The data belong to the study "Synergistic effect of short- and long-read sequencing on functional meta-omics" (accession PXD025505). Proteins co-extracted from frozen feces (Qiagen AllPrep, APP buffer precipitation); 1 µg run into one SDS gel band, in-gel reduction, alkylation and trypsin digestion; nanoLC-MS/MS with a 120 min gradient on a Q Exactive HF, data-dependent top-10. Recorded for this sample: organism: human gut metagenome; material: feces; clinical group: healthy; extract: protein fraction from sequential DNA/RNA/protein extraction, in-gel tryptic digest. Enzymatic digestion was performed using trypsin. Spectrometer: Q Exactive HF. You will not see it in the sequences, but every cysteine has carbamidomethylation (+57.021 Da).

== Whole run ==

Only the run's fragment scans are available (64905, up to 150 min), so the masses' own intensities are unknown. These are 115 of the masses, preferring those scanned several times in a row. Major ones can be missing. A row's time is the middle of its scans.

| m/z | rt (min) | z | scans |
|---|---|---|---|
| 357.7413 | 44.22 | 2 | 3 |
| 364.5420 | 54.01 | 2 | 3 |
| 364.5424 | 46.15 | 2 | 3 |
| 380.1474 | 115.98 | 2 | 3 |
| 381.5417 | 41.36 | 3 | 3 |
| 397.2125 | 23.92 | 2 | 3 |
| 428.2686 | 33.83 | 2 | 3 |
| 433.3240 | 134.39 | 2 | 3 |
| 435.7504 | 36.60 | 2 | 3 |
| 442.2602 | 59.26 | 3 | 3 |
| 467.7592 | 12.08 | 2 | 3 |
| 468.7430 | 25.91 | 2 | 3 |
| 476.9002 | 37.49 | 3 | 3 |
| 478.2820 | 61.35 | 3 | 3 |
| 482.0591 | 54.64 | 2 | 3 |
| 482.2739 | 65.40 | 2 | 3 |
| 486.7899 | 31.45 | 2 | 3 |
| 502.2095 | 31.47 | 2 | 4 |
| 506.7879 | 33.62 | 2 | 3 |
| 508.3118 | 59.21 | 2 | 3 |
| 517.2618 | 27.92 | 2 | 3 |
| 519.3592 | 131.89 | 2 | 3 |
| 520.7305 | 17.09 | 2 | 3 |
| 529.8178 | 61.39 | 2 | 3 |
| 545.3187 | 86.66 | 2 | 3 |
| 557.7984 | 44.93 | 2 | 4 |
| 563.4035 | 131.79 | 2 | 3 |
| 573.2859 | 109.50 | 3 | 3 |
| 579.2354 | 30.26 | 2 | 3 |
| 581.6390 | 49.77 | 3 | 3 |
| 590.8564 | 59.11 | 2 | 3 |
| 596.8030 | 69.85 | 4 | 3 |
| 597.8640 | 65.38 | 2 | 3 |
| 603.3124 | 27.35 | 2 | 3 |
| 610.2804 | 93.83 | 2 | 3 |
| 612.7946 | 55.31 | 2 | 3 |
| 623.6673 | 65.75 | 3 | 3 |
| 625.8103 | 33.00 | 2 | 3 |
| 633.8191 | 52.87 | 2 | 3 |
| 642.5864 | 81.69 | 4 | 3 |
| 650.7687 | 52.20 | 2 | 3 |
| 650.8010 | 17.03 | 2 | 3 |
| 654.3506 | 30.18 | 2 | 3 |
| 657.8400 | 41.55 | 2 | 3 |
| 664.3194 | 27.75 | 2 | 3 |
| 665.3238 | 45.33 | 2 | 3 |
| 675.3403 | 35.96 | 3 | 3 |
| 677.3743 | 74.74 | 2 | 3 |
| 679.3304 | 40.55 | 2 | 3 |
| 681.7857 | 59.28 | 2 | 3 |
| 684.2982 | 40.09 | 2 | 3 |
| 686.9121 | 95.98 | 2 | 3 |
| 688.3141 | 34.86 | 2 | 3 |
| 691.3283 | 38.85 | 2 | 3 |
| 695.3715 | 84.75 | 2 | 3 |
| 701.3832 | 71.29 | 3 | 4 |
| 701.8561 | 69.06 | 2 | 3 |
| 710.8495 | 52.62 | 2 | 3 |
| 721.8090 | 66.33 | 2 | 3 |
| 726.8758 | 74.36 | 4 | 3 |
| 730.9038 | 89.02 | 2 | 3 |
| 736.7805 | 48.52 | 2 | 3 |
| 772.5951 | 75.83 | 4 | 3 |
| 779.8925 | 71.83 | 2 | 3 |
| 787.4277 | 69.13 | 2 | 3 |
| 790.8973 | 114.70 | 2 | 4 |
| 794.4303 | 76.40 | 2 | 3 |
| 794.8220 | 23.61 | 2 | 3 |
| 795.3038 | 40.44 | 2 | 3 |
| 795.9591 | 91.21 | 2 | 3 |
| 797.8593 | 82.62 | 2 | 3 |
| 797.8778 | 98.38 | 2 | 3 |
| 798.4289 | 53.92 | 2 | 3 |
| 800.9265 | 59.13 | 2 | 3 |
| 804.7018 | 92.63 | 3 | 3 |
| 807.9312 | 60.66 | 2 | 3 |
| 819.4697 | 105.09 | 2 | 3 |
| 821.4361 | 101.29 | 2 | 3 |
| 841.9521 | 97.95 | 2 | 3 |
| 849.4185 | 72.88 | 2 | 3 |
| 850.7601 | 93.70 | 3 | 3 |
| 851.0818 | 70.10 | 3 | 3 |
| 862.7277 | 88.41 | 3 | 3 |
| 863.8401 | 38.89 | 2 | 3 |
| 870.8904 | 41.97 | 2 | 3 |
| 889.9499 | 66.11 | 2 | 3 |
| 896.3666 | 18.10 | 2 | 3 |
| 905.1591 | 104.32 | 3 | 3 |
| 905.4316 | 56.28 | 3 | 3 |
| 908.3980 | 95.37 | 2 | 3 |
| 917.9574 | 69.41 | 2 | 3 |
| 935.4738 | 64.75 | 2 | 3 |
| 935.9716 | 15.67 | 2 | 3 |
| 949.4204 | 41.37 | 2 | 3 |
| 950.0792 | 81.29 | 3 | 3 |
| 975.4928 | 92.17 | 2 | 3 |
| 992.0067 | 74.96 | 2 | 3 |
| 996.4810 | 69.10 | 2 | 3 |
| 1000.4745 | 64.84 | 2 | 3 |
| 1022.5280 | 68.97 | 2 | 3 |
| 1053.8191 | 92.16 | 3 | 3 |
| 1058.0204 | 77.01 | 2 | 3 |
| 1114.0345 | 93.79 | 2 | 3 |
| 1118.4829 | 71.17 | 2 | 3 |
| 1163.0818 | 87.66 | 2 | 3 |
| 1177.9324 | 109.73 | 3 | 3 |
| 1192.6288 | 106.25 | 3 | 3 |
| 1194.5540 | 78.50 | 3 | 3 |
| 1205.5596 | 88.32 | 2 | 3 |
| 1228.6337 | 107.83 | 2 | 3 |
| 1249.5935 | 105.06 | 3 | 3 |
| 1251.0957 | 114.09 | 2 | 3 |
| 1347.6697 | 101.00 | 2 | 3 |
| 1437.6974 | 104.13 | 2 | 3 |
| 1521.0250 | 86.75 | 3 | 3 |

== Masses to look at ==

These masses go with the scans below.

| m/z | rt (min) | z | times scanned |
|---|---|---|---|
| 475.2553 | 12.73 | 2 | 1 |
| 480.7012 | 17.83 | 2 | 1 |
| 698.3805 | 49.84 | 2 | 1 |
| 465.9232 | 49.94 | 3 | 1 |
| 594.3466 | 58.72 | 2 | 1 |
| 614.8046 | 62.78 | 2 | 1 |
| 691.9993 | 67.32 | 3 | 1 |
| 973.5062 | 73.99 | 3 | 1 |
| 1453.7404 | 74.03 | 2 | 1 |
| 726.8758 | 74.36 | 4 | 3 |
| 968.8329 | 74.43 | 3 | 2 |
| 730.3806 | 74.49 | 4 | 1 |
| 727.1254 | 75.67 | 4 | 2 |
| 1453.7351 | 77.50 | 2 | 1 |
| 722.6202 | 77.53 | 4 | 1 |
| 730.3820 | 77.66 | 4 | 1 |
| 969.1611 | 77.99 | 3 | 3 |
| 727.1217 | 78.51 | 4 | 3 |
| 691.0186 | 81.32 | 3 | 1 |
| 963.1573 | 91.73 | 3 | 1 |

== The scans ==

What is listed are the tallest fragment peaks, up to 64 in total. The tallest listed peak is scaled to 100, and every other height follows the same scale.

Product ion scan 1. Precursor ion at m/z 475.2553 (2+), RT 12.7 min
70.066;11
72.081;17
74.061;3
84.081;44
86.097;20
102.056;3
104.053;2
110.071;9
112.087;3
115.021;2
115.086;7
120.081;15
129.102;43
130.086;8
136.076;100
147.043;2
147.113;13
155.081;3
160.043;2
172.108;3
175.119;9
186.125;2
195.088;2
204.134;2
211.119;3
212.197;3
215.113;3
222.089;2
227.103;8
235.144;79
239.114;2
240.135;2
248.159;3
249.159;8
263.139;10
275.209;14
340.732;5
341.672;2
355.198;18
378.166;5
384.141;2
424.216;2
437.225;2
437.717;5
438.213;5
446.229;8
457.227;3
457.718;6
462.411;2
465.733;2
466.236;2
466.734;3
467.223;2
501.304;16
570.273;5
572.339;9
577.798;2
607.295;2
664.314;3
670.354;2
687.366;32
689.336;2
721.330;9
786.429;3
Proposed sequence: YVDAPEKK
Posterior probability: 99%
Ion assignments:
| m/z | ion |
|---|---|
| 70.066 | immonium P |
| 72.081 | immonium V |
| 84.081 | immonium K-NH3 |
| 102.056 | immonium E |
| 129.102 | y1-H2O |
| 130.086 | y1-NH3 |
| 136.076 | immonium Y |
| 147.113 | y1 |
| 227.103 | int(PE) |
| 235.144 | a2 |
| 263.139 | b2 |
| 275.209 | y2 |
| 355.198 | int(PEK) |
| 378.166 | b3 |
| 466.734 | precursor-NH3(2+) |
| 501.304 | y4 |
| 572.339 | y5 |
| 687.366 | y6 |
| 786.429 | y7 |

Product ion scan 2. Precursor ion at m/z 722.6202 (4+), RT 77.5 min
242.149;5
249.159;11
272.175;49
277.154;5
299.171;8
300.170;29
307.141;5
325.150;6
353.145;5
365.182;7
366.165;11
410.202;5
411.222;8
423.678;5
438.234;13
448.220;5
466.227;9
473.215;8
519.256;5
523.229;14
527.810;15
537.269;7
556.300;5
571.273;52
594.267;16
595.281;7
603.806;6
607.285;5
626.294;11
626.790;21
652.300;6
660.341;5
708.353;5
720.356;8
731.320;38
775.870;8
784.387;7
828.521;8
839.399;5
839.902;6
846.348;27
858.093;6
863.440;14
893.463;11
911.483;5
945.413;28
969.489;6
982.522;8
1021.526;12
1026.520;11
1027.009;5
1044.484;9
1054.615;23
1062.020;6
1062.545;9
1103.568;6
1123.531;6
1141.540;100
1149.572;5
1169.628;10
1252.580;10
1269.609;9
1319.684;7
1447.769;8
Proposed sequence: LWTN[Ammonia-loss]GPIADKLQQGLQPVVDHATCSR
Posterior probability: 40%
Competing matches: LWTNGPIADKLQQ[Ammonia-loss]GLQPVVDHATCSR (10%); LWTNGPIADKLQQGLQ[Ammonia-loss]PVVDHATCSR (10%); LWTNGPIADKLQ[Ammonia-loss]QGLQPVVDHATCSR (10%); anything else (30%)
The doubt is over which residue is modified.
Ion assignments, taking the likeliest candidate:
| m/z | ion |
|---|---|
| 242.149 | int(LQ) |
| 272.175 | a2 |
| 299.171 | int(QGL) |
| 300.170 | b2 |
| 353.145 | int(TN[Ammonia-loss]GP) |
| 365.182 | int(N[Ammonia-loss]GPI) |
| 366.165 | y6(2+) |
| 411.222 | int(PVVD) |
| 423.678 | y7(2+) |
| 473.215 | y8(2+) |
| 523.229 | y4 |
| 571.273 | y10(2+) |
| 594.267 | y5 |
| 626.294 | y11-H2O(2+) |
| 626.790 | y11-NH3(2+) |
| 652.300 | b6 |
| 708.353 | y19(3+) |
| 720.356 | y13(2+) |
| 731.320 | y6 |
| 775.870 | y14-NH3(2+) |
| 784.387 | y14(2+) |
| 839.399 | y15-H2O(2+) |
| 839.902 | y15-NH3(2+) |
| 846.348 | y7 |
| 863.440 | y24(3+) |
| 945.413 | y8 |
| 1026.520 | y18(2+) |
| 1044.484 | y9 |
| 1062.020 | y19(2+) |
| 1062.545 | b10-NH3 |
| 1123.531 | y10-H2O |
| 1141.540 | y10 |
| 1252.580 | y11-NH3 |
| 1269.609 | y11 |

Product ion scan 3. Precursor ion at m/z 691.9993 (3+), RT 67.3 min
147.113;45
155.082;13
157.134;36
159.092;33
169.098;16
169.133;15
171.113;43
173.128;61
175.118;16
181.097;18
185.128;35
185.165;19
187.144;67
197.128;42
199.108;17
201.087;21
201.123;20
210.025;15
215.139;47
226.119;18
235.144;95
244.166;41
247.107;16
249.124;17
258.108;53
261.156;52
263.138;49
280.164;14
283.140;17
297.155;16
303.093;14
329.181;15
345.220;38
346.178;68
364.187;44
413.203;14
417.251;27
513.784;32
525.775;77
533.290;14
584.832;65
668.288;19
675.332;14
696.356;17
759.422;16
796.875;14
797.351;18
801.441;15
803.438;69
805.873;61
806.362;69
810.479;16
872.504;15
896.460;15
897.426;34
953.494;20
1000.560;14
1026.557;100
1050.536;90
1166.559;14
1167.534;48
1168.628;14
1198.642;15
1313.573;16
Proposed sequence: VYTVPTVDDWTKYEDNK selected as M+1
Posterior probability: 99%
Ion assignments:
| m/z | ion |
|---|---|
| 147.113 | y1 |
| 159.092 | immonium W |
| 235.144 | a2 |
| 261.156 | y2 |
| 263.138 | b2 |
| 346.178 | b3-H2O |
| 364.187 | b3 |
| 413.203 | int(PTVD) |
| 668.288 | y5 |
| 796.875 | y13-H2O(2+) |
| 797.351 | y13-NH3(2+) |
| 805.873 | y13(2+) |
| 897.426 | y7 |
| 1313.573 | y10 |

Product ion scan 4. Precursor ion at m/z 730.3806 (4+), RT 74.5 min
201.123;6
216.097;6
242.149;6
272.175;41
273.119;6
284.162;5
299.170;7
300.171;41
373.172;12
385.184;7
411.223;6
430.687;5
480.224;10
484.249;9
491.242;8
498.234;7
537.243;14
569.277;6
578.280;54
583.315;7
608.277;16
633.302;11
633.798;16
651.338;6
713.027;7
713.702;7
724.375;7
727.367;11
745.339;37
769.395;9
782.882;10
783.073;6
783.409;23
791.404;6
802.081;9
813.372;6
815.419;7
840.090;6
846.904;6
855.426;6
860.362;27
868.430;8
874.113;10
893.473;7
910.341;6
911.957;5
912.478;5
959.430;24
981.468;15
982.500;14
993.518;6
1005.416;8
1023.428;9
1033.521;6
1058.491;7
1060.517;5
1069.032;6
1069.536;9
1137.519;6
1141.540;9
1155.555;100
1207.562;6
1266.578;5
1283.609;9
Proposed sequence: LWTNGPIADKLQQGLQPVVDHATCSR[Methyl]
Posterior probability: 85%
Competing matches: anything else (15%)
Ion assignments:
| m/z | ion |
|---|---|
| 216.097 | int(TN) |
| 242.149 | int(LQ) |
| 272.175 | a2 |
| 273.119 | int(TNG) |
| 299.170 | int(QGL) |
| 300.171 | b2 |
| 373.172 | y6(2+) |
| 411.223 | int(PVVD) |
| 430.687 | y7(2+) |
| 480.224 | y8(2+) |
| 498.234 | b4-NH3 |
| 537.243 | y4 |
| 569.277 | y10-H2O(2+) |
| 578.280 | y10(2+) |
| 608.277 | y5 |
| 633.302 | y11-H2O(2+) |
| 633.798 | y11-NH3(2+) |
| 713.027 | y19(3+) |
| 724.375 | b13-H2O(2+) |
| 727.367 | y13(2+) |
| 745.339 | y6 |
| 782.882 | y14-NH3(2+) |
| 783.073 | y21(3+) |
| 791.404 | y14(2+) |
| 802.081 | y22(3+) |
| 840.090 | y23(3+) |
| 846.904 | y15-NH3(2+) |
| 855.426 | y15(2+) |
| 860.362 | y7 |
| 911.957 | y16(2+) |
| 959.430 | y8 |
| 1033.521 | y18(2+) |
| 1058.491 | y9 |
| 1060.517 | y19-NH3(2+) |
| 1069.032 | y19(2+) |
| 1069.536 | y19(2+) 13C |
| 1155.555 | y10 |
| 1266.578 | y11-NH3 |
| 1283.609 | y11 |

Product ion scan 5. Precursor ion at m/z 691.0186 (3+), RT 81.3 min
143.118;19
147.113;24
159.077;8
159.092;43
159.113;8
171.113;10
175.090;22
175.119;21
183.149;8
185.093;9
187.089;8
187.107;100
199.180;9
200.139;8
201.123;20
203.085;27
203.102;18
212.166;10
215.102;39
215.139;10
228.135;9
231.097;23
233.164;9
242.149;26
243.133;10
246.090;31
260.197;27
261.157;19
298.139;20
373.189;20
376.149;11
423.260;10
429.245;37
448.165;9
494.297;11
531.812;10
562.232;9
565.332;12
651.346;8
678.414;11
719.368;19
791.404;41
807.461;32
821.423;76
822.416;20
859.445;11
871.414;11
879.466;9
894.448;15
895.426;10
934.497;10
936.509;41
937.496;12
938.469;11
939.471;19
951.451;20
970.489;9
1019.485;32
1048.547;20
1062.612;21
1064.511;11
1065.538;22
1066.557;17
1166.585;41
Proposed sequence: KAVEAGYWNLFTFNPANK selected as M+1
Posterior probability: 50%
Competing matches: KAVEAGYWN[Deamidated]LFTFNPANK (30%); anything else (20%)
The 1 Da shift has two readings: isotope or deamidation.
Ion assignments, taking the likeliest candidate:
| m/z | ion |
|---|---|
| 147.113 | y1 |
| 159.092 | immonium W |
| 200.139 | b2 |
| 261.157 | y2 |
| 429.245 | y4 |
| 719.368 | b7 |
| 791.404 | y7 |
| 821.423 | b14(2+) |
| 938.469 | y8 |
| 939.471 | y8 13C |
| 1019.485 | b9 |

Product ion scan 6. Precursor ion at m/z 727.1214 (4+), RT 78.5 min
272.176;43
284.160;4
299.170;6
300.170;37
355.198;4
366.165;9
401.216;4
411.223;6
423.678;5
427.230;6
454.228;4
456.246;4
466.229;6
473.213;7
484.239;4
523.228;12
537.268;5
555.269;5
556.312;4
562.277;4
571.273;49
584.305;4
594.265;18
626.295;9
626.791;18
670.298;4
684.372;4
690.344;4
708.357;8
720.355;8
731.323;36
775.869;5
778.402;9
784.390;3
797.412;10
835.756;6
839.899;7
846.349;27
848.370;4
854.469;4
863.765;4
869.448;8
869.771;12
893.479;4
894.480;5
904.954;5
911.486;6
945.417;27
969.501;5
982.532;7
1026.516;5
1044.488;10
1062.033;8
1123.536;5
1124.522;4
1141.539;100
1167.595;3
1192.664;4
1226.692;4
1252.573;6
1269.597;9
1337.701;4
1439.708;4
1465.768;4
Proposed sequence: LWTN[Deamidated]GPIADKLQQGLQPVVDHATCSR
Posterior probability: 70%
Competing matches: LWTNGPIADKLQQGLQPVVDHATCSR selected as M+1 (30%)
Ion assignments, taking the likeliest candidate:
| m/z | ion |
|---|---|
| 272.176 | a2 |
| 299.170 | int(QGL) |
| 300.170 | b2 |
| 366.165 | y6(2+) |
| 401.216 | b3 |
| 411.223 | int(PVVD) |
| 423.678 | y7(2+) |
| 427.230 | int(LQQG) |
| 473.213 | y8(2+) |
| 523.228 | y4 |
| 571.273 | y10(2+) |
| 594.265 | y5 |
| 626.295 | y11-H2O(2+) |
| 626.791 | y11-NH3(2+) |
| 708.357 | y19(3+) |
| 720.355 | y13(2+) |
| 731.323 | y6 |
| 775.869 | y14-NH3(2+) |
| 778.402 | y21(3+) |
| 784.390 | y14(2+) |
| 797.412 | y22(3+) |
| 835.756 | y23(3+) |
| 839.899 | y15-NH3(2+) |
| 846.349 | y7 |
| 904.954 | y16(2+) |
| 945.417 | y8 |
| 1026.516 | y18(2+) |
| 1044.488 | y9 |
| 1062.033 | y19(2+) |
| 1123.536 | y10-H2O |
| 1124.522 | y10-NH3 |
| 1141.539 | y10 |
| 1252.573 | y11-NH3 |
| 1269.597 | y11 |
| 1439.708 | y13 |

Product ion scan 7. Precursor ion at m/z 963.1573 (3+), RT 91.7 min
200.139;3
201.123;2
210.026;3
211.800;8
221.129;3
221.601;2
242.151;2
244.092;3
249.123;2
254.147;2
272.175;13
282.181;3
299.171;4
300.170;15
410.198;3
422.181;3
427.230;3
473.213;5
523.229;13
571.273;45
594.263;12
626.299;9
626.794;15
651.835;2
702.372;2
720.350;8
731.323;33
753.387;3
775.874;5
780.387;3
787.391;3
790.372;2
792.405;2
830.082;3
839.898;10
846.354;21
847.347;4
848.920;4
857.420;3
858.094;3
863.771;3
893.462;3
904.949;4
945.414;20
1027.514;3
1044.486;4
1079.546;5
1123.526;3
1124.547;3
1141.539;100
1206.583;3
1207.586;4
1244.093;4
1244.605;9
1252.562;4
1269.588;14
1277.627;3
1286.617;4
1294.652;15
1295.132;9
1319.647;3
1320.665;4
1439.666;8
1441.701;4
Proposed sequence: LWTNGPIADKLQQ[Ammonia-loss]GLQPVVDHATCSR
Posterior probability: 40%
Competing matches: LWTN[Ammonia-loss]GPIADKLQQGLQPVVDHATCSR (30%); LWTNGPIADKLQ[Ammonia-loss]QGLQPVVDHATCSR (5%); anything else (25%)
The doubt is over which residue is modified.
Ion assignments, taking the likeliest candidate:
| m/z | ion |
|---|---|
| 242.151 | int(LQ) |
| 272.175 | a2 |
| 282.181 | int(PIA) |
| 299.171 | int(GLQ) |
| 300.170 | b2 |
| 422.181 | y3 |
| 473.213 | y8(2+) |
| 523.229 | y4 |
| 571.273 | y10(2+) |
| 594.263 | y5 |
| 626.299 | y11-H2O(2+) |
| 626.794 | y11-NH3(2+) |
| 720.350 | y13(2+) |
| 731.323 | y6 |
| 753.387 | b14(2+) |
| 775.874 | y14(2+) |
| 839.898 | y15(2+) |
| 846.354 | y7 |
| 945.414 | y8 |
| 1044.486 | y9 |
| 1079.546 | b10-NH3 |
| 1123.526 | y10-H2O |
| 1141.539 | y10 |
| 1252.562 | y11-NH3 |
| 1269.588 | y11 |
| 1294.652 | y24(2+) |

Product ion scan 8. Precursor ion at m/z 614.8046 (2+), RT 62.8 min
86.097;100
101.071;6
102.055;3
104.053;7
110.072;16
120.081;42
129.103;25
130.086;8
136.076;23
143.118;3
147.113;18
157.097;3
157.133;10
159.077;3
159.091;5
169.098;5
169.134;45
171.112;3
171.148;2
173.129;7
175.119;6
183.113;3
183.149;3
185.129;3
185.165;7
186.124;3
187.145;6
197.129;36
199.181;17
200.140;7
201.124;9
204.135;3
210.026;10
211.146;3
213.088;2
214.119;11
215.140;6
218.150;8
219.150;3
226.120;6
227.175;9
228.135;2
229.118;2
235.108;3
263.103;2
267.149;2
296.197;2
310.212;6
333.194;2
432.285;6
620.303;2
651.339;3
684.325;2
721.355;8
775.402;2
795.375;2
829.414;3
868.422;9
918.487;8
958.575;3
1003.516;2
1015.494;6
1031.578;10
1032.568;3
Proposed sequence: GGVFFTCELAK
Posterior probability: 99%
Ion assignments:
| m/z | ion |
|---|---|
| 86.097 | immonium L/I |
| 102.055 | immonium E |
| 120.081 | immonium F |
| 129.103 | y1-H2O |
| 130.086 | y1-NH3 |
| 147.113 | y1 |
| 186.124 | a3 |
| 200.140 | y2-H2O |
| 201.124 | y2-NH3 |
| 214.119 | b3 |
| 218.150 | y2 |
| 620.303 | y5 |
| 721.355 | y6 |
| 868.422 | y7 |
| 1015.494 | y8 |

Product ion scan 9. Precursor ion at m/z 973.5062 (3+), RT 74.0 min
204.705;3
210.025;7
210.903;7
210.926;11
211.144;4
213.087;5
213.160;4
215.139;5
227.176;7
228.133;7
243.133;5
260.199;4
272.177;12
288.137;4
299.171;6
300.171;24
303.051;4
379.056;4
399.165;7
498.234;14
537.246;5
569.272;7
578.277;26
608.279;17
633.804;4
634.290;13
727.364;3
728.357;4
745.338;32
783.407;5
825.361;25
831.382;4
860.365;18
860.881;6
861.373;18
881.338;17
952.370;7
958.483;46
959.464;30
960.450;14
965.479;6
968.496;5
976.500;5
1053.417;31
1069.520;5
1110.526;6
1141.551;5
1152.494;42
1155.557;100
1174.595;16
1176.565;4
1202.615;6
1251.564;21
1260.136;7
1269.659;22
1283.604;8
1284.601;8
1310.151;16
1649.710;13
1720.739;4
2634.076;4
Proposed sequence: LWTNGPIADKLQQGLQPVVDHATCSR[Methyl]
Posterior probability: 40%
Competing matches: anything else (60%)
Ion assignments:
| m/z | ion |
|---|---|
| 272.177 | a2 |
| 299.171 | int(QGL) |
| 300.171 | b2 |
| 498.234 | b4-NH3 |
| 537.246 | y4 |
| 569.272 | y10-H2O(2+) |
| 578.277 | y10(2+) |
| 608.279 | y5 |
| 633.804 | y11-NH3(2+) |
| 727.364 | y13(2+) |
| 745.338 | y6 |
| 860.365 | y7 |
| 861.373 | y7 13C |
| 968.496 | b9 |
| 1155.557 | y10 |
| 1202.615 | y22(2+) |
| 1283.604 | y11 |
| 1284.601 | y11 13C |
| 1310.151 | y24(2+) |

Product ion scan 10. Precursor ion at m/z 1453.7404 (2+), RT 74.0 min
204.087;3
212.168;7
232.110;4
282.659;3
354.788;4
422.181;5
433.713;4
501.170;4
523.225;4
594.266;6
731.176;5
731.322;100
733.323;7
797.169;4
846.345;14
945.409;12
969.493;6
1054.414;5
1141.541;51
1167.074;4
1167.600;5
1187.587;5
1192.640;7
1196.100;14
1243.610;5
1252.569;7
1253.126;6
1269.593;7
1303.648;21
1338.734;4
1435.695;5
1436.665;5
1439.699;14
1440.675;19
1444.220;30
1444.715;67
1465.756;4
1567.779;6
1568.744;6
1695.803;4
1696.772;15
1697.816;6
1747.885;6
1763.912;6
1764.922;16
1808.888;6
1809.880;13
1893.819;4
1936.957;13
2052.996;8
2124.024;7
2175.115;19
Proposed sequence: LWTNGPIADKLQQ[Deamidated]GLQPVVDHATCSR selected as M+1
Posterior probability: 70%
Competing matches: LWTNGPIADKLQ[Deamidated]QGLQPVVDHATCSR selected as M+1 (15%); anything else (15%)
Ion assignments, taking the likeliest candidate:
| m/z | ion |
|---|---|
| 422.181 | y3 |
| 523.225 | y4 |
| 594.266 | y5 |
| 731.322 | y6 |
| 846.345 | y7 |
| 945.409 | y8 |
| 969.493 | y17(2+) |
| 1141.541 | y10 |
| 1167.600 | y21(2+) |
| 1187.587 | y22-NH3(2+) |
| 1192.640 | b11-NH3 |
| 1196.100 | y22(2+) |
| 1252.569 | y11-NH3 |
| 1253.126 | y23(2+) |
| 1269.593 | y11 |
| 1303.648 | y24(2+) |
| 1439.699 | y13 |
| 1444.220 | precursor-H2O(2+) |
| 1444.715 | precursor-NH3(2+) |
| 1568.744 | y14 |
| 1747.885 | b16-NH3 |
| 1764.922 | b16 |
| 1809.880 | y16 |
| 2052.996 | y18 |
| 2124.024 | y19 |
| 2175.115 | b20 |

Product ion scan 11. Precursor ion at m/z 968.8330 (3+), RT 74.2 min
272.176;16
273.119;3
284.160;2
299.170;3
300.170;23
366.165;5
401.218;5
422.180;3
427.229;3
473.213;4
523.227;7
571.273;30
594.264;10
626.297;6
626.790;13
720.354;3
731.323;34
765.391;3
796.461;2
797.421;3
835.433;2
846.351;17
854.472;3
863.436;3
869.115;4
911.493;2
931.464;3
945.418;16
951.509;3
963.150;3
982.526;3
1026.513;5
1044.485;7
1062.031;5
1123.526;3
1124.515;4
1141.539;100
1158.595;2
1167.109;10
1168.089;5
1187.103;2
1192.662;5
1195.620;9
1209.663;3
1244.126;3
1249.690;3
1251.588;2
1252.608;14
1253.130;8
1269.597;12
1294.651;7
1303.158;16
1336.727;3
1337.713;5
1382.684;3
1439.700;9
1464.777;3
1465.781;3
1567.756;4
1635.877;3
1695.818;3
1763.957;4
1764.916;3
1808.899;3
Compared with scan 4, the neutral mass is about 14.02 Da lighter. The peaks in common include that scan's b2. Shifted by that mass, divided by the ion's charge: scan 4's y4 to 523.227, y5 to 594.264, y6 to 731.323, y6(2+) to 366.165, y7 to 846.351.
Proposed sequence: LWTNGPIADKLQQGLQPVVDHATCSR
Posterior probability: 99%
Ion assignments:
| m/z | ion |
|---|---|
| 272.176 | a2 |
| 273.119 | int(TNG) |
| 299.170 | int(QGL) |
| 300.170 | b2 |
| 366.165 | y6(2+) |
| 401.218 | b3 |
| 422.180 | y3 |
| 427.229 | int(LQQG) |
| 473.213 | y8(2+) |
| 523.227 | y4 |
| 571.273 | y10(2+) |
| 594.264 | y5 |
| 626.297 | y11-H2O(2+) |
| 626.790 | y11-NH3(2+) |
| 720.354 | y13(2+) |
| 731.323 | y6 |
| 765.391 | b7-NH3 |
| 846.351 | y7 |
| 945.418 | y8 |
| 963.150 | precursor-NH3(3+) |
| 1026.513 | y18(2+) |
| 1044.485 | y9 |
| 1062.031 | y19(2+) |
| 1123.526 | y10-H2O |
| 1124.515 | y10-NH3 |
| 1141.539 | y10 |
| 1158.595 | y21-NH3(2+) |
| 1167.109 | y21(2+) |
| 1187.103 | y22-NH3(2+) |
| 1195.620 | y22(2+) |
| 1209.663 | b11 |
| 1244.126 | y23-NH3(2+) |
| 1251.588 | y11-H2O |
| 1269.597 | y11 |
| 1294.651 | y24-NH3(2+) |
| 1303.158 | y24(2+) |
| 1337.713 | b12 |
| 1382.684 | y12 |
| 1439.700 | y13 |
| 1465.781 | b13 |
| 1567.756 | y14 |
| 1635.877 | b15 |
| 1695.818 | y15 |
| 1808.899 | y16 |

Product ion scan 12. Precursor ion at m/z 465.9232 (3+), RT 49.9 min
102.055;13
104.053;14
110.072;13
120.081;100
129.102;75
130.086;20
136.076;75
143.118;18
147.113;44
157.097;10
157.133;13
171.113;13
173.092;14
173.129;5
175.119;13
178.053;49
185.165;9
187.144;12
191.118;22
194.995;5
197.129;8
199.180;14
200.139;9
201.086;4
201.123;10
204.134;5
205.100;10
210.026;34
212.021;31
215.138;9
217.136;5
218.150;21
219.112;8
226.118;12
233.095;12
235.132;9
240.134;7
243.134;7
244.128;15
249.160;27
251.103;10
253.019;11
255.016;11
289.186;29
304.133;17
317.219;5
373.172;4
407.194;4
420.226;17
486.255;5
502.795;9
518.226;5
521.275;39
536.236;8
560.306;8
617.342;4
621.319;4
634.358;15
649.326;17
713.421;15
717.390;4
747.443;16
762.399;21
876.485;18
Proposed sequence: LYDKELITMAAK
Posterior probability: 99%
Ion assignments:
| m/z | ion |
|---|---|
| 102.055 | immonium E |
| 104.053 | immonium M |
| 129.102 | y1-H2O |
| 130.086 | y1-NH3 |
| 136.076 | immonium Y |
| 147.113 | y1 |
| 200.139 | y2-H2O |
| 201.123 | y2-NH3 |
| 218.150 | y2 |
| 249.160 | a2 |
| 289.186 | y3 |
| 304.133 | int(TMA) |
| 373.172 | int(DKE) |
| 407.194 | int(YDK) |
| 420.226 | y4 |
| 486.255 | int(DKEL) |
| 502.795 | y9(2+) |
| 521.275 | y5 |
| 536.236 | int(YDKE) |
| 560.306 | y10(2+) |
| 634.358 | y6 |
| 747.443 | y7 |
| 762.399 | b6 |
| 876.485 | y8 |

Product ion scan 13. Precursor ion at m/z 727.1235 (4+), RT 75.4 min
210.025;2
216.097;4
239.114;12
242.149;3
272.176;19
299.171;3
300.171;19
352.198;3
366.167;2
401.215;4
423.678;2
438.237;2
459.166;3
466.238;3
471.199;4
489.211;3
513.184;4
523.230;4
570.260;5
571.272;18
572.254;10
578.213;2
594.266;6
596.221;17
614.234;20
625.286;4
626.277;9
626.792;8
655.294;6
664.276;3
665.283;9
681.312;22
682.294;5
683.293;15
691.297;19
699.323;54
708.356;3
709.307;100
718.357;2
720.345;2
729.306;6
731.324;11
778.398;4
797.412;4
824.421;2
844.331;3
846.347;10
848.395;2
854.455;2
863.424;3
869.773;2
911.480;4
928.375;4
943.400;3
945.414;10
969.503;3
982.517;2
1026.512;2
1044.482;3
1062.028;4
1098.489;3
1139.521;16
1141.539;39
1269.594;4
Compared with scan 11, the neutral mass is about 0.99 Da heavier. Recurring here: scan 11's y8, y9, y10, y10(2+), y11, y13(2+), y18(2+) and y19(2+).
Proposed sequence: LWTN[Deamidated]GPIADKLQQGLQPVVDHATCSR
Posterior probability: 80%
Competing matches: LWTNGPIADKLQQGLQPVVDHATCSR selected as M+1 (15%)
The 1 Da shift has two readings: isotope or deamidation.
Ion assignments, taking the likeliest candidate:
| m/z | ion |
|---|---|
| 272.176 | a2 |
| 299.171 | int(QGL) |
| 300.171 | b2 |
| 366.167 | y6(2+) |
| 401.215 | b3 |
| 423.678 | y7(2+) |
| 523.230 | y4 |
| 571.272 | y10(2+) |
| 594.266 | y5 |
| 626.792 | y11-NH3(2+) |
| 708.356 | y19(3+) |
| 720.345 | y13(2+) |
| 731.324 | y6 |
| 778.398 | y21(3+) |
| 797.412 | y22(3+) |
| 846.347 | y7 |
| 945.414 | y8 |
| 1026.512 | y18(2+) |
| 1044.482 | y9 |
| 1062.028 | y19(2+) |
| 1141.539 | y10 |
| 1269.594 | y11 |

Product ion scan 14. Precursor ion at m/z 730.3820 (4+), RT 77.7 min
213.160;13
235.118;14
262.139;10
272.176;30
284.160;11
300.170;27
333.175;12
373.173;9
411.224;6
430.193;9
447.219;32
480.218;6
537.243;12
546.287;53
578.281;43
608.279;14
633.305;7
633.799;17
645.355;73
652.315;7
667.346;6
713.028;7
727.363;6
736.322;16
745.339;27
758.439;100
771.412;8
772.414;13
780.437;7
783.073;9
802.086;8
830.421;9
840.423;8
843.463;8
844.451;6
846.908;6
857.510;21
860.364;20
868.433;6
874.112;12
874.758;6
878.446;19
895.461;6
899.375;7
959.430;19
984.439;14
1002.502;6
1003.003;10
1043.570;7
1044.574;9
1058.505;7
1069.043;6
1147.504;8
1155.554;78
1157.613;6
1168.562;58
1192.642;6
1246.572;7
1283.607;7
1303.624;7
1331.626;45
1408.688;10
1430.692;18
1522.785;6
Same precursor as scan 4, but 3 min later. Shared peaks include scan 4's y10, y10(2+), y11, y13(2+), y19(2+), y19(3+), y21(3+) and y22(3+).
Proposed sequence: LWTNGPIADKLQQGLQPVVDHATCSR[Methyl]
Posterior probability: 85%
Competing matches: anything else (15%)
Ion assignments:
| m/z | ion |
|---|---|
| 272.176 | a2 |
| 300.170 | b2 |
| 373.173 | y6(2+) |
| 411.224 | int(PVVD) |
| 480.218 | y8(2+) |
| 537.243 | y4 |
| 578.281 | y10(2+) |
| 608.279 | y5 |
| 633.305 | y11-H2O(2+) |
| 633.799 | y11-NH3(2+) |
| 652.315 | b6-NH3 |
| 713.028 | y19(3+) |
| 727.363 | y13(2+) |
| 745.339 | y6 |
| 783.073 | y21(3+) |
| 802.086 | y22(3+) |
| 846.908 | y15-NH3(2+) |
| 860.364 | y7 |
| 959.430 | y8 |
| 1058.505 | y9 |
| 1069.043 | y19(2+) |
| 1155.554 | y10 |
| 1192.642 | b11-NH3 |
| 1283.607 | y11 |
| 1522.785 | b14 |

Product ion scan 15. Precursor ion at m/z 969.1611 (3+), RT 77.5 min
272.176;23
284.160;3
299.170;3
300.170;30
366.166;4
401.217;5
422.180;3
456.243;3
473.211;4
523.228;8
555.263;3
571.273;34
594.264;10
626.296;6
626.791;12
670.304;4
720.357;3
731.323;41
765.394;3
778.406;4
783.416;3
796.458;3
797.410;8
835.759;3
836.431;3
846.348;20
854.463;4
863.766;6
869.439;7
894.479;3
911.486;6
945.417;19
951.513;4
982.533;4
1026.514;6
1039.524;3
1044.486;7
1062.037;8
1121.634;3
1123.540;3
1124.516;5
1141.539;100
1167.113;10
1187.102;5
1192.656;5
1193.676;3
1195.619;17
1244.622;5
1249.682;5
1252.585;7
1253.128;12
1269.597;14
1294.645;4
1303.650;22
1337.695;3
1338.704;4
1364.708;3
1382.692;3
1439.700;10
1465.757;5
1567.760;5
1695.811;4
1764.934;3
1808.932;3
Relative to scan 11, this peptide measures about 0.98 Da heavier. Shared peaks include scan 11's y13, y13(2+), y14, y15, y18(2+), y19(2+), y21(2+) and y22(2+). Shifted by that mass, divided by the ion's charge: scan 11's b12 to 1338.704, y24(2+) to 1303.650.
Proposed sequence: LWTN[Deamidated]GPIADKLQQGLQPVVDHATCSR
Posterior probability: 99%
Ion assignments:
| m/z | ion |
|---|---|
| 272.176 | a2 |
| 299.170 | int(QGL) |
| 300.170 | b2 |
| 366.166 | y6(2+) |
| 401.217 | b3 |
| 422.180 | y3 |
| 473.211 | y8(2+) |
| 523.228 | y4 |
| 571.273 | y10(2+) |
| 594.264 | y5 |
| 626.296 | y11-H2O(2+) |
| 626.791 | y11-NH3(2+) |
| 720.357 | y13(2+) |
| 731.323 | y6 |
| 765.394 | b7-H2O |
| 835.759 | y23(3+) |
| 836.431 | b8-H2O |
| 846.348 | y7 |
| 869.439 | y24(3+) |
| 945.417 | y8 |
| 1026.514 | y18(2+) |
| 1044.486 | y9 |
| 1062.037 | y19(2+) |
| 1123.540 | y10-H2O |
| 1124.516 | y10-NH3 |
| 1141.539 | y10 |
| 1167.113 | y21(2+) |
| 1187.102 | y22-NH3(2+) |
| 1195.619 | y22(2+) |
| 1244.622 | y23-NH3(2+) |
| 1253.128 | y23(2+) |
| 1269.597 | y11 |
| 1294.645 | y24-H2O(2+) |
| 1303.650 | y24(2+) |
| 1338.704 | b12 |
| 1382.692 | y12 |
| 1439.700 | y13 |
| 1567.760 | y14 |
| 1695.811 | y15 |
| 1764.934 | b16 |

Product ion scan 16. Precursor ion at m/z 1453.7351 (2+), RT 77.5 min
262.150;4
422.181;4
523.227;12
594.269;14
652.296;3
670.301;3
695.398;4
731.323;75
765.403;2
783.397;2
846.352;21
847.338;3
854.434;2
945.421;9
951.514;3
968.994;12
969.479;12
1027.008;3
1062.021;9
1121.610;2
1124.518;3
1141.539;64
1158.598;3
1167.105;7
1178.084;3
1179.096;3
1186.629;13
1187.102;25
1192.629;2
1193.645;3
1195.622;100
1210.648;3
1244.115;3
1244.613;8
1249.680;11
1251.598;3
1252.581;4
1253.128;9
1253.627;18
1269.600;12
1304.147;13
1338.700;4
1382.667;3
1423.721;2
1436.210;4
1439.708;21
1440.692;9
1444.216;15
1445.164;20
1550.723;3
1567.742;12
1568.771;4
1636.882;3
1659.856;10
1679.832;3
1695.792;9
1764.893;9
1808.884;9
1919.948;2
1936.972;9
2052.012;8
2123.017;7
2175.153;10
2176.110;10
Proposed sequence: LWTN[Deamidated]GPIADKLQQGLQPVVDHATCSR selected as M+1
Posterior probability: 90%
Ion assignments:
| m/z | ion |
|---|---|
| 262.150 | y2 |
| 422.181 | y3 |
| 523.227 | y4 |
| 594.269 | y5 |
| 652.296 | b6-H2O |
| 731.323 | y6 |
| 765.403 | b7-H2O |
| 783.397 | b7 |
| 846.352 | y7 |
| 854.434 | b8 |
| 945.421 | y8 |
| 968.994 | y17(2+) |
| 969.479 | b9 |
| 1062.021 | y19(2+) |
| 1124.518 | y10-NH3 |
| 1141.539 | y10 |
| 1158.598 | y21-NH3(2+) |
| 1167.105 | y21(2+) |
| 1186.629 | y22-H2O(2+) |
| 1187.102 | y22-NH3(2+) |
| 1192.629 | b11-H2O |
| 1195.622 | y22(2+) |
| 1210.648 | b11 |
| 1244.115 | y23-H2O(2+) |
| 1244.613 | y23-NH3(2+) |
| 1251.598 | y11-H2O |
| 1252.581 | y11-NH3 |
| 1253.128 | y23(2+) |
| 1253.627 | y23(2+) 13C |
| 1269.600 | y11 |
| 1338.700 | b12 |
| 1382.667 | y12 |
| 1439.708 | y13 |
| 1444.216 | precursor-H2O(2+) |
| 1550.723 | y14-NH3 |
| 1567.742 | y14 |
| 1636.882 | b15 |
| 1695.792 | y15 |
| 1764.893 | b16 |
| 1808.884 | y16 |
| 1919.948 | y17-NH3 |
| 1936.972 | y17 |
| 2052.012 | y18 |
| 2175.153 | b20 |

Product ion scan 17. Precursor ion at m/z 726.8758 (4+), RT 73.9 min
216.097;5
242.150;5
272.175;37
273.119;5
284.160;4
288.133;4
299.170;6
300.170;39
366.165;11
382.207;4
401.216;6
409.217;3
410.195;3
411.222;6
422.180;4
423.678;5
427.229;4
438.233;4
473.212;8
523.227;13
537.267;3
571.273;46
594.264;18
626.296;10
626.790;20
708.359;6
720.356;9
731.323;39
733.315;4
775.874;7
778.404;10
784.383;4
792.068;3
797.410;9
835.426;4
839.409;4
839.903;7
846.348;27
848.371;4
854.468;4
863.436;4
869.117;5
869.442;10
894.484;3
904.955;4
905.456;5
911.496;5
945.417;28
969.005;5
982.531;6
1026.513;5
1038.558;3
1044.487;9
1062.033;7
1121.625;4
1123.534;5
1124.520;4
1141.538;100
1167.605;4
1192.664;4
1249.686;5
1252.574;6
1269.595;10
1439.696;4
The same neutral mass as scan 11, in a different charge state and at about the same time. Recurring here: scan 11's y9, y10, y10(2+), y11, y13, y13(2+), y18(2+) and y19(2+).
Proposed sequence: LWTNGPIADKLQQGLQPVVDHATCSR
Posterior probability: 99%
Ion assignments:
| m/z | ion |
|---|---|
| 216.097 | int(TN) |
| 242.150 | int(LQ) |
| 272.175 | a2 |
| 273.119 | int(TNG) |
| 288.133 | int(WT) |
| 299.170 | int(QGL) |
| 300.170 | b2 |
| 366.165 | y6(2+) |
| 382.207 | int(NGPI) |
| 401.216 | b3 |
| 411.222 | int(PVVD) |
| 422.180 | y3 |
| 423.678 | y7(2+) |
| 427.229 | int(LQQG) |
| 473.212 | y8(2+) |
| 523.227 | y4 |
| 571.273 | y10(2+) |
| 594.264 | y5 |
| 626.296 | y11-H2O(2+) |
| 626.790 | y11-NH3(2+) |
| 708.359 | y19(3+) |
| 720.356 | y13(2+) |
| 731.323 | y6 |
| 775.874 | y14-NH3(2+) |
| 778.404 | y21(3+) |
| 784.383 | y14(2+) |
| 797.410 | y22(3+) |
| 835.426 | y23(3+) |
| 839.409 | y15-H2O(2+) |
| 839.903 | y15-NH3(2+) |
| 846.348 | y7 |
| 904.955 | y16(2+) |
| 905.456 | y16(2+) 13C |
| 945.417 | y8 |
| 969.005 | y17(2+) |
| 1026.513 | y18(2+) |
| 1044.487 | y9 |
| 1062.033 | y19(2+) |
| 1123.534 | y10-H2O |
| 1124.520 | y10-NH3 |
| 1141.538 | y10 |
| 1252.574 | y11-NH3 |
| 1269.595 | y11 |
| 1439.696 | y13 |

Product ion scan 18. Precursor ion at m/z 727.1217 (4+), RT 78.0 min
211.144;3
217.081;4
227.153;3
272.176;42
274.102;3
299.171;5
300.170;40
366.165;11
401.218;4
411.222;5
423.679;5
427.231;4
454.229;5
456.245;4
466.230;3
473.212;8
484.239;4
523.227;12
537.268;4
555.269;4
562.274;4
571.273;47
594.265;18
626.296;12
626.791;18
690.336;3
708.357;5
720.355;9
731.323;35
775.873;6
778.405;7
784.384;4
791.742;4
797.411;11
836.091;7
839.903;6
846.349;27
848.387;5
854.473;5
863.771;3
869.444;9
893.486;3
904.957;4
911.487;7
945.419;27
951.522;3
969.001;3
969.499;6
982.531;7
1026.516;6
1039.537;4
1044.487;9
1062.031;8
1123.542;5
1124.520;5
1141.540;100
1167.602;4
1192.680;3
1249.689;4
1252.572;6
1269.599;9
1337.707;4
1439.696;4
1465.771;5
The same neutral mass as scan 15, in a different charge state. The peaks in common include that scan's y10, y10(2+), y11, y13, y13(2+), y18(2+), y19(2+) and y24(3+).
Proposed sequence: LWTN[Deamidated]GPIADKLQQGLQPVVDHATCSR
Posterior probability: 50%
Competing matches: LWTNGPIADKLQQGLQPVVDHATCSR selected as M+1 (40%)
The 1 Da shift has two readings: isotope or deamidation.
Ion assignments, taking the likeliest candidate:
| m/z | ion |
|---|---|
| 211.144 | int(PI) |
| 217.081 | int(TN[Deamidated]) |
| 272.176 | a2 |
| 274.102 | int(TN[Deamidated]G) |
| 299.171 | int(QGL) |
| 300.170 | b2 |
| 366.165 | y6(2+) |
| 401.218 | b3 |
| 411.222 | int(PVVD) |
| 423.679 | y7(2+) |
| 427.231 | int(LQQG) |
| 473.212 | y8(2+) |
| 523.227 | y4 |
| 562.274 | y10-H2O(2+) |
| 571.273 | y10(2+) |
| 594.265 | y5 |
| 626.296 | y11-H2O(2+) |
| 626.791 | y11-NH3(2+) |
| 708.357 | y19(3+) |
| 720.355 | y13(2+) |
| 731.323 | y6 |
| 775.873 | y14-NH3(2+) |
| 778.405 | y21(3+) |
| 784.384 | y14(2+) |
| 797.411 | y22(3+) |
| 839.903 | y15-NH3(2+) |
| 846.349 | y7 |
| 869.444 | y24(3+) |
| 904.957 | y16(2+) |
| 945.419 | y8 |
| 969.001 | y17(2+) |
| 969.499 | y17(2+) 13C |
| 1026.516 | y18(2+) |
| 1044.487 | y9 |
| 1062.031 | y19(2+) |
| 1124.520 | y10-NH3 |
| 1141.540 | y10 |
| 1252.572 | y11-NH3 |
| 1269.599 | y11 |
| 1439.696 | y13 |

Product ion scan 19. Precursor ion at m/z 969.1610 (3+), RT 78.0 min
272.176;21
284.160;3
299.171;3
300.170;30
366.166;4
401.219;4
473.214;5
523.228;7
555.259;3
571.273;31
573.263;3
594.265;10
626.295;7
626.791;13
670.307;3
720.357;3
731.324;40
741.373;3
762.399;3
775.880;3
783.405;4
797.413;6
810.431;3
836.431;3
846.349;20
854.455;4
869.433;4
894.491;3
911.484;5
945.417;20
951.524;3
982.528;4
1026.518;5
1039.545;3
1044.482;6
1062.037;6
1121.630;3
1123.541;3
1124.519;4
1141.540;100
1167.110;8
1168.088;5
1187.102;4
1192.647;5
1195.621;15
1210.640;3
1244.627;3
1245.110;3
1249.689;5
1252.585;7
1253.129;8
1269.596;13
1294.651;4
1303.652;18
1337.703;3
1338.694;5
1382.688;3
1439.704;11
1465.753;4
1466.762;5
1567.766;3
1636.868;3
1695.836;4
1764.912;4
The same precursor as scan 15. The peaks in common include scan 15's y15, y18(2+), y19(2+), y21(2+), y22(2+), y23(2+), y24(2+) and y24(3+).
Proposed sequence: LWTN[Deamidated]GPIADKLQQGLQPVVDHATCSR
Posterior probability: 99%
Ion assignments:
| m/z | ion |
|---|---|
| 272.176 | a2 |
| 299.171 | int(QGL) |
| 300.170 | b2 |
| 366.166 | y6(2+) |
| 401.219 | b3 |
| 473.214 | y8(2+) |
| 523.228 | y4 |
| 555.259 | b5-H2O |
| 571.273 | y10(2+) |
| 573.263 | b5 |
| 594.265 | y5 |
| 626.295 | y11-H2O(2+) |
| 626.791 | y11-NH3(2+) |
| 720.357 | y13(2+) |
| 731.324 | y6 |
| 762.399 | b14(2+) |
| 775.880 | y14-NH3(2+) |
| 783.405 | b7 |
| 810.431 | b15-NH3(2+) |
| 836.431 | b8-H2O |
| 846.349 | y7 |
| 869.433 | y24(3+) |
| 945.417 | y8 |
| 1026.518 | y18(2+) |
| 1044.482 | y9 |
| 1062.037 | y19(2+) |
| 1123.541 | y10-H2O |
| 1124.519 | y10-NH3 |
| 1141.540 | y10 |
| 1167.110 | y21(2+) |
| 1187.102 | y22-NH3(2+) |
| 1192.647 | b11-H2O |
| 1195.621 | y22(2+) |
| 1210.640 | b11 |
| 1244.627 | y23-NH3(2+) |
| 1252.585 | y11-NH3 |
| 1253.129 | y23(2+) |
| 1269.596 | y11 |
| 1294.651 | y24-H2O(2+) |
| 1303.652 | y24(2+) |
| 1338.694 | b12 |
| 1382.688 | y12 |
| 1439.704 | y13 |
| 1466.762 | b13 |
| 1567.766 | y14 |
| 1636.868 | b15 |
| 1695.836 | y15 |
| 1764.912 | b16 |

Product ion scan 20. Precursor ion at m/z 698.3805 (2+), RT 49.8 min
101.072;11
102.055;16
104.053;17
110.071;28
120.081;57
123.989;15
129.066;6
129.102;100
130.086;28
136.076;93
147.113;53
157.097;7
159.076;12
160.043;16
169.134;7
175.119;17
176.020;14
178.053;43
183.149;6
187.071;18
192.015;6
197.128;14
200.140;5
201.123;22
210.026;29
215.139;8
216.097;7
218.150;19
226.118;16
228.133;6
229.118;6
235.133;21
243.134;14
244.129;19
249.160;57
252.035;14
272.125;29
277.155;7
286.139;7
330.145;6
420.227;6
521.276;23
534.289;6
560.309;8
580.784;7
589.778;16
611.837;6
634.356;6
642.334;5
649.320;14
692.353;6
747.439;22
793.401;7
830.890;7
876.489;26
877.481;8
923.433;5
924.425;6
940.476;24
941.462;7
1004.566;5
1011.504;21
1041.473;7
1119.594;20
Same neutral mass as scan 12, at another charge and at about the same time. Shared peaks include that scan's y1, y2, y4, y5, y6, y7, y8 and y10(2+).
Proposed sequence: LYDKELITMAAK
Posterior probability: 99%
Ion assignments:
| m/z | ion |
|---|---|
| 102.055 | immonium E |
| 104.053 | immonium M |
| 129.102 | y1-H2O |
| 130.086 | y1-NH3 |
| 136.076 | immonium Y |
| 147.113 | y1 |
| 200.140 | y2-H2O |
| 201.123 | y2-NH3 |
| 218.150 | y2 |
| 249.160 | a2 |
| 277.155 | b2 |
| 420.227 | y4 |
| 521.276 | y5 |
| 560.309 | y10(2+) |
| 634.356 | y6 |
| 649.320 | b5 |
| 747.439 | y7 |
| 876.489 | y8 |
| 1004.566 | y9 |
| 1119.594 | y10 |

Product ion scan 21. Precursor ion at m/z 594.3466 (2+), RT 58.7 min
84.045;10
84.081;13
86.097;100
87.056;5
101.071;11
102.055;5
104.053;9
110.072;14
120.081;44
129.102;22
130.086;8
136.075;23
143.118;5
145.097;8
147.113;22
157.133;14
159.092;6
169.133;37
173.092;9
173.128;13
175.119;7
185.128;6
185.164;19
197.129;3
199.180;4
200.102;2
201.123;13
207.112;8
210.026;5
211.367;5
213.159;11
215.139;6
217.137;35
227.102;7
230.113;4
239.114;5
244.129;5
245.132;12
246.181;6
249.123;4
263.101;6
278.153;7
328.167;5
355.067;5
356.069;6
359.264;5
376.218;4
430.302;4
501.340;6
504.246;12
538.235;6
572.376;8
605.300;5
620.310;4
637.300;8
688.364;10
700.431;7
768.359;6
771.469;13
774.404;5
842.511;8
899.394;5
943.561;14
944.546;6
Proposed sequence: LMTAAQAAALVK
Posterior probability: 99%
Ion assignments:
| m/z | ion |
|---|---|
| 84.045 | immonium Q-NH3 |
| 84.081 | immonium K-NH3 |
| 86.097 | immonium L/I |
| 101.071 | immonium Q |
| 104.053 | immonium M |
| 129.102 | y1-H2O |
| 130.086 | y1-NH3 |
| 147.113 | y1 |
| 217.137 | a2 |
| 244.129 | int(TAA) |
| 245.132 | b2 |
| 246.181 | y2 |
| 328.167 | b3-H2O |
| 359.264 | y3 |
| 430.302 | y4 |
| 501.340 | y5 |
| 572.376 | y6 |
| 700.431 | y7 |
| 771.469 | y8 |
| 842.511 | y9 |
| 943.561 | y10 |

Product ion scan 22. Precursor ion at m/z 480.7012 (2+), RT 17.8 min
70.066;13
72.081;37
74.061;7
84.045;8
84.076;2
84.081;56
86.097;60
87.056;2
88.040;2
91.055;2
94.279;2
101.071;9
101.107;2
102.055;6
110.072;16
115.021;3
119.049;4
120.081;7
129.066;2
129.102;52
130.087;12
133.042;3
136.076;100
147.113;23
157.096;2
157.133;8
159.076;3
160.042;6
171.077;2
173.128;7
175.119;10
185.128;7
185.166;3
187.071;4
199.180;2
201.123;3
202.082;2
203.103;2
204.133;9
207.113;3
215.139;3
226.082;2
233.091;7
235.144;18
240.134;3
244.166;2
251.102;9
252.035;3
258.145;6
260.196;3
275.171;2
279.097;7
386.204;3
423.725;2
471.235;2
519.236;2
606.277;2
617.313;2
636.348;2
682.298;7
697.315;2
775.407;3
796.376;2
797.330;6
Proposed sequence: YDYDEQK
Posterior probability: 80%
Competing matches: anything else (20%)
Ion assignments:
| m/z | ion |
|---|---|
| 84.045 | immonium E-H2O |
| 84.081 | immonium K-NH3 |
| 88.040 | immonium D |
| 101.071 | immonium Q |
| 101.107 | immonium K |
| 102.055 | immonium E |
| 129.102 | y1-H2O |
| 130.087 | y1-NH3 |
| 136.076 | immonium Y |
| 147.113 | y1 |
| 251.102 | a2 |
| 258.145 | y2-NH3 |
| 275.171 | y2 |
| 279.097 | b2 |
| 386.204 | y3-H2O |
| 519.236 | y4 |
| 682.298 | y5 |
| 797.330 | y6 |

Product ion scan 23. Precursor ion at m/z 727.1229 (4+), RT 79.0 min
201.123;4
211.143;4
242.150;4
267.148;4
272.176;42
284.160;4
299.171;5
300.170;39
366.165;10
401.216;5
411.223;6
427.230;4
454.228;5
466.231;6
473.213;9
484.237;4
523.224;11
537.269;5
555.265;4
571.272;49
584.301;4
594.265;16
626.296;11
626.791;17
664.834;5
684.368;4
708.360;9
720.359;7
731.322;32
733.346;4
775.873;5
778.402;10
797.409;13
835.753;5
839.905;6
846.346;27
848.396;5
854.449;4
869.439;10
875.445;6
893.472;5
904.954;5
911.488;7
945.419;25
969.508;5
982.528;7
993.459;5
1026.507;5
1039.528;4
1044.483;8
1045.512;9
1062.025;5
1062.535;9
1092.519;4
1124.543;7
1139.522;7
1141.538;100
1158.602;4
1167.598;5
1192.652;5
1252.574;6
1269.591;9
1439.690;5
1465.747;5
Same neutral mass as scan 15, in a different charge state, but 2 min later. Shared peaks include that scan's y10(2+), y11, y13, y13(2+), y18(2+), y19(2+), y23(3+) and y24(3+).
Proposed sequence: LWTN[Deamidated]GPIADKLQQGLQPVVDHATCSR
Posterior probability: 80%
Competing matches: LWTNGPIADKLQQGLQPVVDHATCSR selected as M+1 (15%)
Ion assignments, taking the likeliest candidate:
| m/z | ion |
|---|---|
| 211.143 | int(PI) |
| 242.150 | int(LQ) |
| 272.176 | a2 |
| 299.171 | int(QGL) |
| 300.170 | b2 |
| 366.165 | y6(2+) |
| 401.216 | b3 |
| 411.223 | int(PVVD) |
| 427.230 | int(LQQG) |
| 473.213 | y8(2+) |
| 523.224 | y4 |
| 571.272 | y10(2+) |
| 594.265 | y5 |
| 626.296 | y11-H2O(2+) |
| 626.791 | y11-NH3(2+) |
| 708.360 | y19(3+) |
| 720.359 | y13(2+) |
| 731.322 | y6 |
| 775.873 | y14-NH3(2+) |
| 778.402 | y21(3+) |
| 797.409 | y22(3+) |
| 835.753 | y23(3+) |
| 839.905 | y15-NH3(2+) |
| 846.346 | y7 |
| 854.449 | b8 |
| 869.439 | y24(3+) |
| 904.954 | y16(2+) |
| 945.419 | y8 |
| 1026.507 | y18(2+) |
| 1044.483 | y9 |
| 1062.025 | y19(2+) |
| 1062.535 | y19(2+) 13C |
| 1141.538 | y10 |
| 1158.602 | y21-NH3(2+) |
| 1252.574 | y11-NH3 |
| 1269.591 | y11 |
| 1439.690 | y13 |

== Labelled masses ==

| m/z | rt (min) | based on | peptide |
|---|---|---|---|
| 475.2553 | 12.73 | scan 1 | YVDAPEKK |
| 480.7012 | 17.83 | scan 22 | YDYDEQK (uncertain) |
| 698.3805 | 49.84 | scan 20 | LYDKELITMAAK |
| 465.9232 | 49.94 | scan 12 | LYDKELITMAAK |
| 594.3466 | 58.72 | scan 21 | LMTAAQAAALVK |
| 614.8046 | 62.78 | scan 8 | GGVFFTCELAK |
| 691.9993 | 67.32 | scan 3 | VYTVPTVDDWTKYEDNK selected as M+1 |
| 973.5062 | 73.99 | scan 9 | LWTNGPIADKLQQGLQPVVDHATCSR[Methyl] (only a guess) |
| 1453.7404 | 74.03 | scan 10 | LWTNGPIADKLQQ[Deamidated]GLQPVVDHATCSR selected as M+1 (uncertain) |
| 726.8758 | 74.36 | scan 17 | LWTNGPIADKLQQGLQPVVDHATCSR |
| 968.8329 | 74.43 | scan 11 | LWTNGPIADKLQQGLQPVVDHATCSR |
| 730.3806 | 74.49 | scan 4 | LWTNGPIADKLQQGLQPVVDHATCSR[Methyl] |
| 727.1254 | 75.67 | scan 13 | LWTN[Deamidated]GPIADKLQQGLQPVVDHATCSR (uncertain) |
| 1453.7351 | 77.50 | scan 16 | LWTN[Deamidated]GPIADKLQQGLQPVVDHATCSR selected as M+1 |
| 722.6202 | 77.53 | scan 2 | LWTN[Ammonia-loss]GPIADKLQQGLQPVVDHATCSR (only a guess) |
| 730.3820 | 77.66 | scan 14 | LWTNGPIADKLQQGLQPVVDHATCSR[Methyl] |
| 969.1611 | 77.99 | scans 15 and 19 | LWTN[Deamidated]GPIADKLQQGLQPVVDHATCSR |
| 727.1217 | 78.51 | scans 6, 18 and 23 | LWTN[Deamidated]GPIADKLQQGLQPVVDHATCSR (modification uncertain) |
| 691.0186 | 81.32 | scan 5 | KAVEAGYWNLFTFNPANK selected as M+1 (only a guess) |
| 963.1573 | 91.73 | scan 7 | LWTNGPIADKLQQ[Ammonia-loss]GLQPVVDHATCSR (only a guess) |